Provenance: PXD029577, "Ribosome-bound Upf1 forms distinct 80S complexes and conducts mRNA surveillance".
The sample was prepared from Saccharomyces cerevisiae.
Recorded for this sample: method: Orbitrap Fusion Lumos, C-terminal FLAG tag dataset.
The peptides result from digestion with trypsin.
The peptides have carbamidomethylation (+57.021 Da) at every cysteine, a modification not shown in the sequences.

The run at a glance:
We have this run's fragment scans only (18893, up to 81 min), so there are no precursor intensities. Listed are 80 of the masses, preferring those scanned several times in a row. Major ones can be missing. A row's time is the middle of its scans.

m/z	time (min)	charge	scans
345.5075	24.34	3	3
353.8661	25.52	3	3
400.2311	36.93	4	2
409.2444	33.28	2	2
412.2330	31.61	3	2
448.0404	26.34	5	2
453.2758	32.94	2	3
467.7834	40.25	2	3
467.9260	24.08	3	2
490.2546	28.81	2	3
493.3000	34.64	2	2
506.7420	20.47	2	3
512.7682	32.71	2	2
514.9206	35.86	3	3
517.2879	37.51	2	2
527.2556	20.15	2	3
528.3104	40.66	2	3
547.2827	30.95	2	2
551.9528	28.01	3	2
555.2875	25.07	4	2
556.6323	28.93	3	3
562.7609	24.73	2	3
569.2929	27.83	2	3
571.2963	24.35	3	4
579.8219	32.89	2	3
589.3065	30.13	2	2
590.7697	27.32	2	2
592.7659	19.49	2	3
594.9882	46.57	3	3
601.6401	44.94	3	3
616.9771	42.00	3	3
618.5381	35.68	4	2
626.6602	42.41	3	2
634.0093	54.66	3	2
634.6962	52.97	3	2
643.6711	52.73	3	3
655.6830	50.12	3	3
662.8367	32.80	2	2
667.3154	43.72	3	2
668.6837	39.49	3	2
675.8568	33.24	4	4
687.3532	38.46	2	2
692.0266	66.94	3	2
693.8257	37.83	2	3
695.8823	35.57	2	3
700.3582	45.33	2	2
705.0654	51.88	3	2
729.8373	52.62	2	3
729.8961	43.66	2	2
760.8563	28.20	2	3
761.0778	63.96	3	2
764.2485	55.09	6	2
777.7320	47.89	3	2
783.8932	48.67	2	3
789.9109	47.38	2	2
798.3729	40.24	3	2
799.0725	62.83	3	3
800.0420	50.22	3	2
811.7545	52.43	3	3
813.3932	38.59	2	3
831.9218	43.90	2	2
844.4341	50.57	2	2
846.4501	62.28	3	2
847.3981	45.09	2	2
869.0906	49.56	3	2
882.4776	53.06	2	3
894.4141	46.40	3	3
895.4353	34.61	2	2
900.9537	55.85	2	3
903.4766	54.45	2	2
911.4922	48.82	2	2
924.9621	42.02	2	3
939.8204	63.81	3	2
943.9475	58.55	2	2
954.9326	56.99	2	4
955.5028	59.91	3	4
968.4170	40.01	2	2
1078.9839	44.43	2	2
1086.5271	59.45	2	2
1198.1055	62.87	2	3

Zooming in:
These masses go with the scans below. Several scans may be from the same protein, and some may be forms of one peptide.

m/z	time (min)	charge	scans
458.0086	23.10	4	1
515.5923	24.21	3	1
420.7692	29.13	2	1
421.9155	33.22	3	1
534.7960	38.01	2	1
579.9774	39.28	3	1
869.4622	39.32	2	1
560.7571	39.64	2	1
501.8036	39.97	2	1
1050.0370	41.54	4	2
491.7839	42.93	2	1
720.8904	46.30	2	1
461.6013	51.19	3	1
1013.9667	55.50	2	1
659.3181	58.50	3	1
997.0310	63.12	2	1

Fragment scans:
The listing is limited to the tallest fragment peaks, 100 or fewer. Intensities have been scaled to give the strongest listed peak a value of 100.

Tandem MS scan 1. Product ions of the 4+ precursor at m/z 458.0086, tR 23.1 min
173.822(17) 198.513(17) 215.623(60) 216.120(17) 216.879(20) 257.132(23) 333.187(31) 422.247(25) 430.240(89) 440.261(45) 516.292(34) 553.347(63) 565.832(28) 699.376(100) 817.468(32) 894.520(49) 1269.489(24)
Match: RPVSIAAAQHVPTAPASR
Estimated probability: 90%
Other contenders: none
From: Myosin-5 (MYO5, Q04439)
Labelled peaks: {"y(3)": 333.19, "y(4)": 430.24, "y(4)^2+": 215.62, "y(7)": 699.38, "b(4)": 440.26, "b(5)": 553.35, "b(9)": 894.52, "b(10)^2+": 516.29, "b(4)-18": 422.25}

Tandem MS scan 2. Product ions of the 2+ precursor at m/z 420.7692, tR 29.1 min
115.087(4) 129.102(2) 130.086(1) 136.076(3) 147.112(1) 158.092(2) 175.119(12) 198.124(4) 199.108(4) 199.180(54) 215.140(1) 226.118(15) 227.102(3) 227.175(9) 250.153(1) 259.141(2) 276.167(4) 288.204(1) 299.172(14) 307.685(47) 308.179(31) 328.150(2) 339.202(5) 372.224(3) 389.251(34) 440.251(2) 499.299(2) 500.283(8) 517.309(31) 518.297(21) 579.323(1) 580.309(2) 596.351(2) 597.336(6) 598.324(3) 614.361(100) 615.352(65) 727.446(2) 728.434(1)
Match: ILPQLTR
Estimated probability: 99%
Other contenders: none
From: 3-keto-steroid reductase ERG27 (ERG27, Q12452)
Labelled peaks: {"y(1)": 175.12, "y(2)": 276.17, "y(3)": 389.25, "y(4)": 517.31, "y(5)": 614.36, "y(5)^2+": 307.69, "y(6)": 727.45, "b(2)": 227.18, "y(1)-17": 158.09, "y(2)-17": 259.14, "y(3)-17": 372.22, "y(4)-18": 499.30, "y(4)-17": 500.28, "y(4)-18^2+": 250.15, "y(5)-18": 596.35, "y(5)-17": 597.34, "y(5)-17^2+": 299.17, "a(2)": 199.18, "PQ-28 internal": 198.12, "LT internal": 215.14, "PQ internal": 226.12, "LPQ internal": 339.20, "PQLT internal": 440.25}

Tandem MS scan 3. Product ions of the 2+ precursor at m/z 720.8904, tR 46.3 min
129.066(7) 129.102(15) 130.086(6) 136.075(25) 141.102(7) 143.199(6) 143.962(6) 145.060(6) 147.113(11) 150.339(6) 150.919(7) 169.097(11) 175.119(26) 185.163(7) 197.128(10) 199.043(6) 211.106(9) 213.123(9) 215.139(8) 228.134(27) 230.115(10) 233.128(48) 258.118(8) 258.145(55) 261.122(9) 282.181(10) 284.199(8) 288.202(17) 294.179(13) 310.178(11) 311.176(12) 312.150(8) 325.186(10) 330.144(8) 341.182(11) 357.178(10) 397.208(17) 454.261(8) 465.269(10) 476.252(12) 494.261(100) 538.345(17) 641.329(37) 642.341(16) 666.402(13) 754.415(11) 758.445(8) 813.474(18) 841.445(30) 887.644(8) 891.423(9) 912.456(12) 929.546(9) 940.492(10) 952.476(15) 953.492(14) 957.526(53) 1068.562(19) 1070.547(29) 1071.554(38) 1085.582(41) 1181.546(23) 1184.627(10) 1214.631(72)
Match: SGLLTQSIFPSYK
Estimated probability: 99%
Other contenders: none
From: Origin recognition complex subunit 3 (ORC3, P54790)
Labelled peaks: {"y(1)": 147.11, "y(2)": 310.18, "y(3)": 397.21, "y(4)": 494.26, "y(5)": 641.33, "y(6)": 754.42, "y(7)": 841.45, "y(9)": 1070.55, "b(2)": 145.06, "b(3)": 258.15, "y(1)-18": 129.10, "y(1)-17": 130.09, "y(4)-18": 476.25, "y(8)-17": 952.48, "b(5)-18": 454.26, "GLL internal": 284.20, "Imm-Y": 136.08, "y(9) iso1": 1071.55}

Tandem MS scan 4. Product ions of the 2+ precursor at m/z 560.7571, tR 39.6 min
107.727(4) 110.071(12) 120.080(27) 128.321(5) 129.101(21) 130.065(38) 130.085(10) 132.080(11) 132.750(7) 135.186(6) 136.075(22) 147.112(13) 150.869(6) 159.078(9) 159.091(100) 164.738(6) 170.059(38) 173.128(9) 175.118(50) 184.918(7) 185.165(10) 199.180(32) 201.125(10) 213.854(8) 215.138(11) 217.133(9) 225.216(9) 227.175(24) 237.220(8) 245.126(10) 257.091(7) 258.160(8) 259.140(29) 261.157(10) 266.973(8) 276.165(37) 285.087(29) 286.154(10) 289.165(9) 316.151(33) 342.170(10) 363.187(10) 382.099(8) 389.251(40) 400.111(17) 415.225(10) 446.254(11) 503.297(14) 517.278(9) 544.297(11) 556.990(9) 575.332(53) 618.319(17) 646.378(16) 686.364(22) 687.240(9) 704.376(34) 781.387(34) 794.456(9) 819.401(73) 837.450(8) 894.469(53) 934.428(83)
Match: WDDEWITR
Estimated probability: 99%
Other contenders: none
From: Uncharacterized GTP-binding protein YGR210C (YGR210C, P42942)
Labelled peaks: {"y(1)": 175.12, "y(2)": 276.17, "y(3)": 389.25, "y(4)": 575.33, "y(5)": 704.38, "y(6)": 819.40, "y(7)": 934.43, "y(2)-18": 258.16, "y(2)-17": 259.14, "y(5)-18": 686.36, "IT internal": 215.14, "Imm-W": 159.09}

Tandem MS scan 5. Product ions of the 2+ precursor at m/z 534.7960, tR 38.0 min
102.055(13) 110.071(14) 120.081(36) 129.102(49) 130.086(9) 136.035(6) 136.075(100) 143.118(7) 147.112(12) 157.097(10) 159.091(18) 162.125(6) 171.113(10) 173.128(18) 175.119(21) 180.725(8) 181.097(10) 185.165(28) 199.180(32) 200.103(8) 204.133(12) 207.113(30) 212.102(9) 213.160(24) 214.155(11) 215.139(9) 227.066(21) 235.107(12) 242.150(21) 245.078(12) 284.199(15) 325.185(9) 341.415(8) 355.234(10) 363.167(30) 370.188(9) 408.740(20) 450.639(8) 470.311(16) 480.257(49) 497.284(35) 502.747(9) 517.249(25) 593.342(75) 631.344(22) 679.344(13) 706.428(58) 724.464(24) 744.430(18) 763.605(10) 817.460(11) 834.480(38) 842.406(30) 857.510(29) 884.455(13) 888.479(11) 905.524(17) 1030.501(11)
Match: YAQIITFGR
Estimated probability: 99%
Other contenders: none
From: Cell wall assembly regulator SMI1 (SMI1, P32566)
Labelled peaks: {"y(1)": 175.12, "y(4)": 480.26, "y(5)": 593.34, "y(6)": 706.43, "y(7)": 834.48, "y(8)": 905.52, "b(2)": 235.11, "b(3)": 363.17, "y(7)-17": 817.46, "y(7)-18^2+": 408.74, "a(2)": 207.11, "AQ internal": 200.10, "QI-28 internal": 214.16, "IT internal": 215.14, "QI internal": 242.15, "QII internal": 355.23, "Imm-F": 120.08, "Imm-Y": 136.08}

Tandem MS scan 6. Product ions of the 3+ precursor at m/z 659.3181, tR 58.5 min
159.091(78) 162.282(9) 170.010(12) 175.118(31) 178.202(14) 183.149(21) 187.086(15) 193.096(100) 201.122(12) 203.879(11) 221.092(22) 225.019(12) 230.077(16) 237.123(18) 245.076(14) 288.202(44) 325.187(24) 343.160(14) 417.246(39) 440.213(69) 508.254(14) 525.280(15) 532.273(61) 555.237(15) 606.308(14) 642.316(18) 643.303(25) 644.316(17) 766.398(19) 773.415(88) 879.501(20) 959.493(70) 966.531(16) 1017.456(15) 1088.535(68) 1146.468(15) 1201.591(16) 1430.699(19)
Match: GYDPLNDIEWLQDEIR
Estimated probability: 99%
Other contenders: none
From: Uncharacterized GTP-binding protein YGR210C (YGR210C, P42942)
Labelled peaks: {"y(1)": 175.12, "y(2)": 288.20, "y(3)": 417.25, "y(4)": 532.27, "y(6)": 773.42, "y(7)": 959.49, "y(8)": 1088.54, "y(11)": 1430.70, "b(2)": 221.09, "b(9)": 1017.46, "y(5)-18": 642.32, "y(5)-17": 643.30, "a(2)": 193.10, "ND internal": 230.08, "DE internal": 245.08, "PLN internal": 325.19, "LND internal": 343.16, "DPLN internal": 440.21, "Imm-W": 159.09}

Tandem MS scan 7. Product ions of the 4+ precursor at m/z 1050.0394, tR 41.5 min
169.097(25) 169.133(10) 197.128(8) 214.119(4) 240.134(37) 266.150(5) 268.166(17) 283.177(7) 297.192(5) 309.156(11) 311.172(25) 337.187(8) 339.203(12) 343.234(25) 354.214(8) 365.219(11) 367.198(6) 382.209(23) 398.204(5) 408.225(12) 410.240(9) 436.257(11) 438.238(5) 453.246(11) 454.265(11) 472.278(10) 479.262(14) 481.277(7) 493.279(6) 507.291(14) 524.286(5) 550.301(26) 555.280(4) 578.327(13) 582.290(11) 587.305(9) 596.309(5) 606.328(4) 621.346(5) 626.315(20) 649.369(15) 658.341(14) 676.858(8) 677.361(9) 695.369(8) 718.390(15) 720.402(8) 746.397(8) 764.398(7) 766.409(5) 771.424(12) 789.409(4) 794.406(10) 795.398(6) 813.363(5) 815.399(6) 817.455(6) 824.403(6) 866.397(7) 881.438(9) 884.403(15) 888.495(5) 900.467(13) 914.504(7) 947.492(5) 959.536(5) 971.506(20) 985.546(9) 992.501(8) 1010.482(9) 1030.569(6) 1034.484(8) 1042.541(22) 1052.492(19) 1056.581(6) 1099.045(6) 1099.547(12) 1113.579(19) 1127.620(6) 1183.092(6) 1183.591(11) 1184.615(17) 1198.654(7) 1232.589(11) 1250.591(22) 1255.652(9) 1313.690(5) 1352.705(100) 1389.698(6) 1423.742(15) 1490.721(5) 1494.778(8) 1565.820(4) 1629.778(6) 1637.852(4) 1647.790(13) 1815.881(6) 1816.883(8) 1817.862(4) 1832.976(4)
Match: QANIPPPPPPPPPSSKPKEPMFEAAYDFPGSGSPSELPLK via the M+1 peak
Estimated probability: 35%
Other contenders: GSNLKTATTTGTVTVILSQALQSNDHSLLETVLNNRDER (20%); something else (45%)
More than one sequence is compatible with the scan.
From: Myosin-5 (MYO5, Q04439), if the peptide is right
Labelled peaks (top candidate): {"y(13)^2+": 658.34, "b(5)": 524.29, "b(6)": 621.35, "b(7)": 718.39, "b(18)^2+": 914.50, "y(16)-17": 1647.79, "y(16)-17^2+": 824.40, "b(10)-17": 992.50}

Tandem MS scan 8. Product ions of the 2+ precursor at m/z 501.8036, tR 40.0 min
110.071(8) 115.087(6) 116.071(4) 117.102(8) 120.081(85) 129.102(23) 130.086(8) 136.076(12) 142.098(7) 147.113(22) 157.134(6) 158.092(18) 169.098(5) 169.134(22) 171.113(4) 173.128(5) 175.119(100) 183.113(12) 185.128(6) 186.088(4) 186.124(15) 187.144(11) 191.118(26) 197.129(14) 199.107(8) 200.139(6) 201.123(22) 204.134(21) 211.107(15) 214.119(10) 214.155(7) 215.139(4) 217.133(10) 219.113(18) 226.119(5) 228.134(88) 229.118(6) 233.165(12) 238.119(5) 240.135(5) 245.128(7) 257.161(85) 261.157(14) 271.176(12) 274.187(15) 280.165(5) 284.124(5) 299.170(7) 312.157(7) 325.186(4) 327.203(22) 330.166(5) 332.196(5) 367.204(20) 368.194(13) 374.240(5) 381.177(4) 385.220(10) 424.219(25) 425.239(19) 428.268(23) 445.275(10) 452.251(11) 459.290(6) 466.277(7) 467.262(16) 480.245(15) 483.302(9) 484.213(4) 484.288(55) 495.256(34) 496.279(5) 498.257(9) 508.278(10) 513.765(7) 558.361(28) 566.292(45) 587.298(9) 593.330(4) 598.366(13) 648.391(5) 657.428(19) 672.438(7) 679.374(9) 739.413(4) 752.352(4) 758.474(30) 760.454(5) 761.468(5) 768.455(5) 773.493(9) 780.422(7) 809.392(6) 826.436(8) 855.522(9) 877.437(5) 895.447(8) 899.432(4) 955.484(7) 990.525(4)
Match: FPTVLALNK
Estimated probability: 99%
Other contenders: none
From: Uncharacterized GTP-binding protein YGR210C (YGR210C, P42942)
Labelled peaks: {"y(1)": 147.11, "y(2)": 261.16, "y(3)": 374.24, "y(4)": 445.28, "y(5)": 558.36, "y(6)": 657.43, "y(7)": 758.47, "y(8)": 855.52, "y(8)^2+": 428.27, "b(2)": 245.13, "y(1)-18": 129.10, "y(1)-17": 130.09, "a(2)": 217.13, "Imm-F": 120.08}

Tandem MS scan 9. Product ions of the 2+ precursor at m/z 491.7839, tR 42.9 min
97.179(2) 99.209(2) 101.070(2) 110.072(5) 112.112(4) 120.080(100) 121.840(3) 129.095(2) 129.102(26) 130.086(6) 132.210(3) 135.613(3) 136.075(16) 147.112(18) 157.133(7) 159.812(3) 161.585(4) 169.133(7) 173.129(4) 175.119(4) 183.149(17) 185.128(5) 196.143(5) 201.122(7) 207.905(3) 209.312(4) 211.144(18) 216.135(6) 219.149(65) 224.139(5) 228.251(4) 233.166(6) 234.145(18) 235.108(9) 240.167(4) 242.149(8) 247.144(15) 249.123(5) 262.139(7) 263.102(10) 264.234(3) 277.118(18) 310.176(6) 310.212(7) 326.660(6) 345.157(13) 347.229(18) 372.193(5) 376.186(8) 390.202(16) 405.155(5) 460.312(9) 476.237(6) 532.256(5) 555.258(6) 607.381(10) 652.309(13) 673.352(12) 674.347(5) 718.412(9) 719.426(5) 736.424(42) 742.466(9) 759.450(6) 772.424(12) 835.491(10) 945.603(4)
Match: FVEFILSK
Estimated probability: 99%
Other contenders: none
From: Origin recognition complex subunit 3 (ORC3, P54790)
Labelled peaks: {"y(1)": 147.11, "y(2)": 234.15, "y(3)": 347.23, "y(4)": 460.31, "y(5)": 607.38, "y(6)": 736.42, "y(7)": 835.49, "b(2)": 247.14, "b(3)": 376.19, "y(1)-18": 129.10, "y(1)-17": 130.09, "y(2)-18": 216.14, "y(6)-18": 718.41, "a(2)": 219.15, "LS-28 internal": 173.13, "LS internal": 201.12, "EF-28 internal": 249.12, "EF internal": 277.12, "EFI-18 internal": 372.19, "EFI internal": 390.20, "Imm-F": 120.08}

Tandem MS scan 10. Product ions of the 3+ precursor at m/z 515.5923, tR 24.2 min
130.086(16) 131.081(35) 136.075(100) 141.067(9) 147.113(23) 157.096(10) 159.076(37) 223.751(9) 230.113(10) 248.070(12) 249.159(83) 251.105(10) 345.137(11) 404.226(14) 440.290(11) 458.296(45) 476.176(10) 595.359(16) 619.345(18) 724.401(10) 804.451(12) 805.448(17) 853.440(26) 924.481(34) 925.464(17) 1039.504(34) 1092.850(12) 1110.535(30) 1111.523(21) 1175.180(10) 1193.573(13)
Match: LYSAADAEEHPTIK
Estimated probability: 99%
Other contenders: none
From: Origin recognition complex subunit 3 (ORC3, P54790)
Labelled peaks: {"y(1)": 147.11, "y(4)": 458.30, "y(5)": 595.36, "y(6)": 724.40, "y(7)": 853.44, "y(8)": 924.48, "y(9)": 1039.50, "y(10)": 1110.54, "y(1)-17": 130.09, "y(4)-18": 440.29, "a(2)": 249.16, "SA-28 internal": 131.08, "SA-18 internal": 141.07, "SA internal": 159.08, "SAA internal": 230.11, "SAAD internal": 345.14, "Imm-Y": 136.08}

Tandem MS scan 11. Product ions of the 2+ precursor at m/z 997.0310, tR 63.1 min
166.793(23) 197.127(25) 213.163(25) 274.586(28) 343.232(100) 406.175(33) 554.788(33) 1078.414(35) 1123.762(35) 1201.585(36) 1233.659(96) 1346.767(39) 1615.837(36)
Match: AGLYNQISQAFACLLPVK
Estimated probability: 60%
Other contenders: something else (40%)
From: GMP synthase [glutamine-hydrolyzing] (GUA1, P38625), if the peptide is right
Labelled peaks: {"y(3)": 343.23, "y(11)": 1233.66, "y(12)": 1346.77, "PV internal": 197.13, "YNQ internal": 406.18}

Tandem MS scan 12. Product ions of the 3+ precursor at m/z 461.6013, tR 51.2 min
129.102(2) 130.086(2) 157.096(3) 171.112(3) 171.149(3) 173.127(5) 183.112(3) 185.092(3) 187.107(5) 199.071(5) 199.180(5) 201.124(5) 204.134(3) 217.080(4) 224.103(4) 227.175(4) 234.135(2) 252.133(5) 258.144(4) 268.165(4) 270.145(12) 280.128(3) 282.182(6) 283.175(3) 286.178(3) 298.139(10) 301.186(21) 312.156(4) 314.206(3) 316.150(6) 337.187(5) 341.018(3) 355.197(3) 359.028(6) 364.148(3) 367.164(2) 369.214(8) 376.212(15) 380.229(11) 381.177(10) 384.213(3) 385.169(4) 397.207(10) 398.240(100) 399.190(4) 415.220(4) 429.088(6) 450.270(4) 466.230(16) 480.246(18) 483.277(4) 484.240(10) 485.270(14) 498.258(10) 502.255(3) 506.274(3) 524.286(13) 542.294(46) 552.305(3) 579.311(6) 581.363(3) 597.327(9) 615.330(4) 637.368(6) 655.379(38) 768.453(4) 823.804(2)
Match: ESVVSLILGSPPGK
Estimated probability: 99%
Other contenders: none
From: Pre-rRNA-processing protein PNO1 (PNO1, Q99216)
Labelled peaks: {"y(2)": 204.13, "y(3)": 301.19, "y(4)": 398.24, "y(5)": 485.27, "y(6)": 542.29, "y(7)": 655.38, "y(8)": 768.45, "b(2)": 217.08, "b(3)": 316.15, "b(4)": 415.22, "b(5)": 502.26, "b(6)": 615.33, "y(1)-18": 129.10, "y(1)-17": 130.09, "y(2)-17": 187.11, "y(3)-18": 283.18, "y(4)-18": 380.23, "y(5)-18^2+": 234.14, "y(6)-18": 524.29, "y(7)-18": 637.37, "b(2)-18": 199.07, "b(3)-18": 298.14, "b(4)-18": 397.21, "b(5)-18": 484.24, "b(6)-18": 597.33, "SP-28 internal": 157.10, "LG internal": 171.11, "SL-28 internal": 173.13, "SL-18 internal": 183.11, "SP internal": 185.09, "LI-28 internal": 199.18, "SL internal": 201.12, "LI internal": 227.18, "PPG internal": 252.13, "LGS internal": 258.14, "SVV-18 internal": 268.17, "SVV internal": 286.18, "SLI internal": 314.21, "LGSP internal": 355.20}

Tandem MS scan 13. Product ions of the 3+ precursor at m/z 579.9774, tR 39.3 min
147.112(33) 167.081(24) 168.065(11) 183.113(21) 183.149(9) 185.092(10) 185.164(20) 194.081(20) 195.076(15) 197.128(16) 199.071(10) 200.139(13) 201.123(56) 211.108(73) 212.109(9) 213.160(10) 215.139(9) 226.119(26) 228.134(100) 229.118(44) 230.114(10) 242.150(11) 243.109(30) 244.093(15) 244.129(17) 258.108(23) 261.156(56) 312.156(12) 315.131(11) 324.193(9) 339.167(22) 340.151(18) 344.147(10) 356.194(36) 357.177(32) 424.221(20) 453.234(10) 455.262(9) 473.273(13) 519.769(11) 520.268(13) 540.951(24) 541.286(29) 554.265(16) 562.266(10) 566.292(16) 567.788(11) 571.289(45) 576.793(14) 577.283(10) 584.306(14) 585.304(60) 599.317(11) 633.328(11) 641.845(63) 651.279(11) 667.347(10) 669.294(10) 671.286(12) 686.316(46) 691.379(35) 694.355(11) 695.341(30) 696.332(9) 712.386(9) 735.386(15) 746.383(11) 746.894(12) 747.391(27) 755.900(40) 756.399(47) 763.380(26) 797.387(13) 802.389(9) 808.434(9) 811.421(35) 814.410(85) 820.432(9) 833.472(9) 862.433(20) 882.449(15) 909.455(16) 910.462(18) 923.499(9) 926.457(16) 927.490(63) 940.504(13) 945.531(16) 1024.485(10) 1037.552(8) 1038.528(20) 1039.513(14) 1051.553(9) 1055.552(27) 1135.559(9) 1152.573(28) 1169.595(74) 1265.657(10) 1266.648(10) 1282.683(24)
Match: VQEVINQIKDFYNK
Estimated probability: 99%
Other contenders: none
From: 3-keto-steroid reductase ERG27 (ERG27, Q12452)
Labelled peaks: {"y(1)": 147.11, "y(2)": 261.16, "y(3)": 424.22, "y(4)": 571.29, "y(5)": 686.32, "y(6)": 814.41, "y(7)": 927.49, "y(8)": 1055.55, "y(9)": 1169.60, "y(9)^2+": 585.30, "y(10)": 1282.68, "y(10)^2+": 641.85, "y(11)^2+": 691.38, "y(12)^2+": 755.90, "b(2)": 228.13, "b(3)": 357.18, "y(2)-17": 244.13, "y(4)-17": 554.27, "y(5)-17": 669.29, "y(6)-17": 797.39, "y(7)-17": 910.46, "y(8)-18": 1037.55, "y(8)-17": 1038.53, "y(8)-17^2+": 519.77, "y(9)-17": 1152.57, "y(9)-17^2+": 576.79, "y(10)-17": 1265.66, "y(10)-17^2+": 633.33, "y(12)-18^2+": 746.89, "y(12)-17^2+": 747.39, "b(2)-17": 211.11, "b(3)-18": 339.17, "b(3)-17": 340.15, "a(2)": 200.14, "VI-28 internal": 185.16, "EV-28 internal": 201.12, "VI internal": 213.16, "EV internal": 229.12, "QE-28 internal": 230.11, "QI internal": 242.15, "NQ internal": 243.11, "QE internal": 258.11, "INQ internal": 356.19, "VINQ internal": 455.26, "b(2)-17 iso1": 212.11, "y(8)-17^2+ iso1": 520.27, "y(12)^2+ iso1": 756.40}

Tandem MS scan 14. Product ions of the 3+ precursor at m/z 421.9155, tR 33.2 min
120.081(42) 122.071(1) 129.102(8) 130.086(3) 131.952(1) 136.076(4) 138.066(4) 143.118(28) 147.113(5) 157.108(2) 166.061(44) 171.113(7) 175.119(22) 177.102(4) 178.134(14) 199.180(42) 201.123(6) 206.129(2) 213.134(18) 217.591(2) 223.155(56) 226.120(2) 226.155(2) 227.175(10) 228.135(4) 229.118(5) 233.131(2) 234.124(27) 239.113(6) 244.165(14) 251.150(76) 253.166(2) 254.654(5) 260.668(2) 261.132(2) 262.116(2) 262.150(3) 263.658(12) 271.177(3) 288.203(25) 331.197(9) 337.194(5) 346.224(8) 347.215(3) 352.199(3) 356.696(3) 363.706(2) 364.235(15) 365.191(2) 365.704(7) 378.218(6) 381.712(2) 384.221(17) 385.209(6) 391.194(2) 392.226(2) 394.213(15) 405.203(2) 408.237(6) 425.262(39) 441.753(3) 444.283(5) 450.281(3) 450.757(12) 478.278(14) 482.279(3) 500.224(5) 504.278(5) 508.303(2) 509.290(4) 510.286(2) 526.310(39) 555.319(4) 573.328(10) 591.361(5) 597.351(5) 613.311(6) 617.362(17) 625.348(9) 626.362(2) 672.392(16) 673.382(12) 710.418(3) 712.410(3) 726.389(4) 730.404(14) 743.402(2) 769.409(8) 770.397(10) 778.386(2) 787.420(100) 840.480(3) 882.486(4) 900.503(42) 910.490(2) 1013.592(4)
Match: IHILGGFTHIR
Estimated probability: 99%
Other contenders: none
From: Pre-rRNA-processing protein PNO1 (PNO1, Q99216)
Labelled peaks: {"y(1)": 175.12, "y(2)": 288.20, "y(3)": 425.26, "y(3)^2+": 213.13, "y(4)": 526.31, "y(4)^2+": 263.66, "y(5)": 673.38, "y(5)^2+": 337.19, "y(6)": 730.40, "y(6)^2+": 365.70, "y(7)": 787.42, "y(7)^2+": 394.21, "y(8)": 900.50, "y(8)^2+": 450.76, "y(9)": 1013.59, "y(10)^3+": 384.22, "b(2)": 251.15, "b(3)": 364.24, "b(6)": 591.36, "y(1)-18": 157.11, "y(2)-17": 271.18, "y(3)-17": 408.24, "y(4)-18": 508.30, "y(4)-18^2+": 254.65, "y(6)-18^2+": 356.70, "y(7)-18": 769.41, "y(7)-17": 770.40, "y(7)-18^2+": 385.21, "y(8)-18^2+": 441.75, "b(3)-18": 346.22, "a(2)": 223.16, "LG-28 internal": 143.12, "LG internal": 171.11, "IL-28 internal": 199.18, "IL internal": 227.18, "LGG internal": 228.14, "TH internal": 239.11, "GGF internal": 262.12, "THI internal": 352.20, "Imm-F": 120.08}

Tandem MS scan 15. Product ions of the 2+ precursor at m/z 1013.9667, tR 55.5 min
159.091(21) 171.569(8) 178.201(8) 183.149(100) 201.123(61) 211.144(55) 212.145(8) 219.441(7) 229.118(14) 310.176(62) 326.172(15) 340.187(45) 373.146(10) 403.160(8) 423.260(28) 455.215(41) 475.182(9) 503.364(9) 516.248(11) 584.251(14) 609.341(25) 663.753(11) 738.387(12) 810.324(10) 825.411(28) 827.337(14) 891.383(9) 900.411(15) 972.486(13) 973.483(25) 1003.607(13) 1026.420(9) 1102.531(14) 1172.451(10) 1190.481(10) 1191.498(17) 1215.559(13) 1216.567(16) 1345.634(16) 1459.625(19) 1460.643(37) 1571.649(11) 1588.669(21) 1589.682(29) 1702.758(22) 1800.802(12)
Match: DIPLEDENEFSEWLYK
Estimated probability: 99%
Other contenders: none
From: 2-acyl-1-lysophosphatidylinositol acyltransferase (CST26, P38226)
Labelled peaks: {"y(2)": 310.18, "y(3)": 423.26, "y(4)": 609.34, "y(5)": 738.39, "y(6)": 825.41, "y(7)": 972.49, "y(9)": 1215.56, "y(11)": 1459.63, "y(12)": 1588.67, "b(2)": 229.12, "b(3)": 326.17, "y(12)-17": 1571.65, "y(14)-17^2+": 891.38, "a(2)": 201.12, "PLE internal": 340.19, "SEW internal": 403.16, "PLED internal": 455.22, "SEWL internal": 516.25, "Imm-W": 159.09, "y(9) iso1": 1216.57, "y(12) iso1": 1589.68}

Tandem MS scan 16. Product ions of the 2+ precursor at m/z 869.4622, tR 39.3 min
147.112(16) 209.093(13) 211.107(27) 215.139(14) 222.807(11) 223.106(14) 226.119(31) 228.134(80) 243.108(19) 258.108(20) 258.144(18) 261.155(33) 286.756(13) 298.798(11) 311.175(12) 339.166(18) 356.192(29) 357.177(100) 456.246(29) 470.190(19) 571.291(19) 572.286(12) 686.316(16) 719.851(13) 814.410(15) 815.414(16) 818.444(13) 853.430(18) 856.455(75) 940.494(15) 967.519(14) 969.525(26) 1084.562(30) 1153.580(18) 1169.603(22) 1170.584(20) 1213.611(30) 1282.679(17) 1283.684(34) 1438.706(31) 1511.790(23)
Same neutral mass as scan 13, in a different charge state and at about the same time. Recurring here: scan 13's b(3), y(1), y(2), y(4), y(5), y(6), y(9) and y(10).
Match: VQEVINQIKDFYNK
Estimated probability: 99%
Other contenders: none
From: 3-keto-steroid reductase ERG27 (ERG27, Q12452)
Labelled peaks: {"y(1)": 147.11, "y(2)": 261.16, "y(4)": 571.29, "y(5)": 686.32, "y(6)": 814.41, "y(9)": 1169.60, "y(10)": 1282.68, "b(2)": 228.13, "b(3)": 357.18, "b(4)": 456.25, "b(2)-17": 211.11, "b(3)-18": 339.17, "INQ internal": 356.19}

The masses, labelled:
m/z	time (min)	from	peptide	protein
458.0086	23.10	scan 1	RPVSIAAAQHVPTAPASR	MYO5
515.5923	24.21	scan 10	LYSAADAEEHPTIK	ORC3
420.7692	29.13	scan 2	ILPQLTR	ERG27
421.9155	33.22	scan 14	IHILGGFTHIR	PNO1
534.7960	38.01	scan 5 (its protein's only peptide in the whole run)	YAQIITFGR	SMI1 (rests on one peptide)
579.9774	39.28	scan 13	VQEVINQIKDFYNK	ERG27
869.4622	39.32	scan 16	VQEVINQIKDFYNK	ERG27
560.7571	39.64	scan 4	WDDEWITR	YGR210C
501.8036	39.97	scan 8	FPTVLALNK	YGR210C
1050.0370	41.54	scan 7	QANIPPPPPPPPPSSKPKEPMFEAAYDFPGSGSPSELPLK via the M+1 peak (only a guess)	MYO5, if the peptide is right
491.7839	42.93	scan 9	FVEFILSK	ORC3
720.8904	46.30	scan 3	SGLLTQSIFPSYK	ORC3
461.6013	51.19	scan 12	ESVVSLILGSPPGK	PNO1
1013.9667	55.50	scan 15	DIPLEDENEFSEWLYK	CST26
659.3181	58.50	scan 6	GYDPLNDIEWLQDEIR	YGR210C
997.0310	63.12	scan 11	AGLYNQISQAFACLLPVK (uncertain)	GUA1, if the peptide is right

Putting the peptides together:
- Scans 2, 13 and 16: 2 peptides of 3-keto-steroid reductase ERG27 (ERG27, Q12452). These scans cover residues 45-58 and 164-170 of its 347 residues.
- Scans 3, 9 and 10: 3 peptides of Origin recognition complex subunit 3 (ORC3, P54790). These scans cover residues 150-163, 298-305 and 472-484 of its 616 residues.
- Scans 4, 6 and 8: 3 peptides of Uncharacterized GTP-binding protein YGR210C (YGR210C, P42942). These scans cover residues 130-145, 204-211 and 221-229 of its 411 residues.
- Scans 12 and 14: 2 peptides of Pre-rRNA-processing protein PNO1 (PNO1, Q99216). These scans cover residues 231-241 and 245-258 of its 274 residues.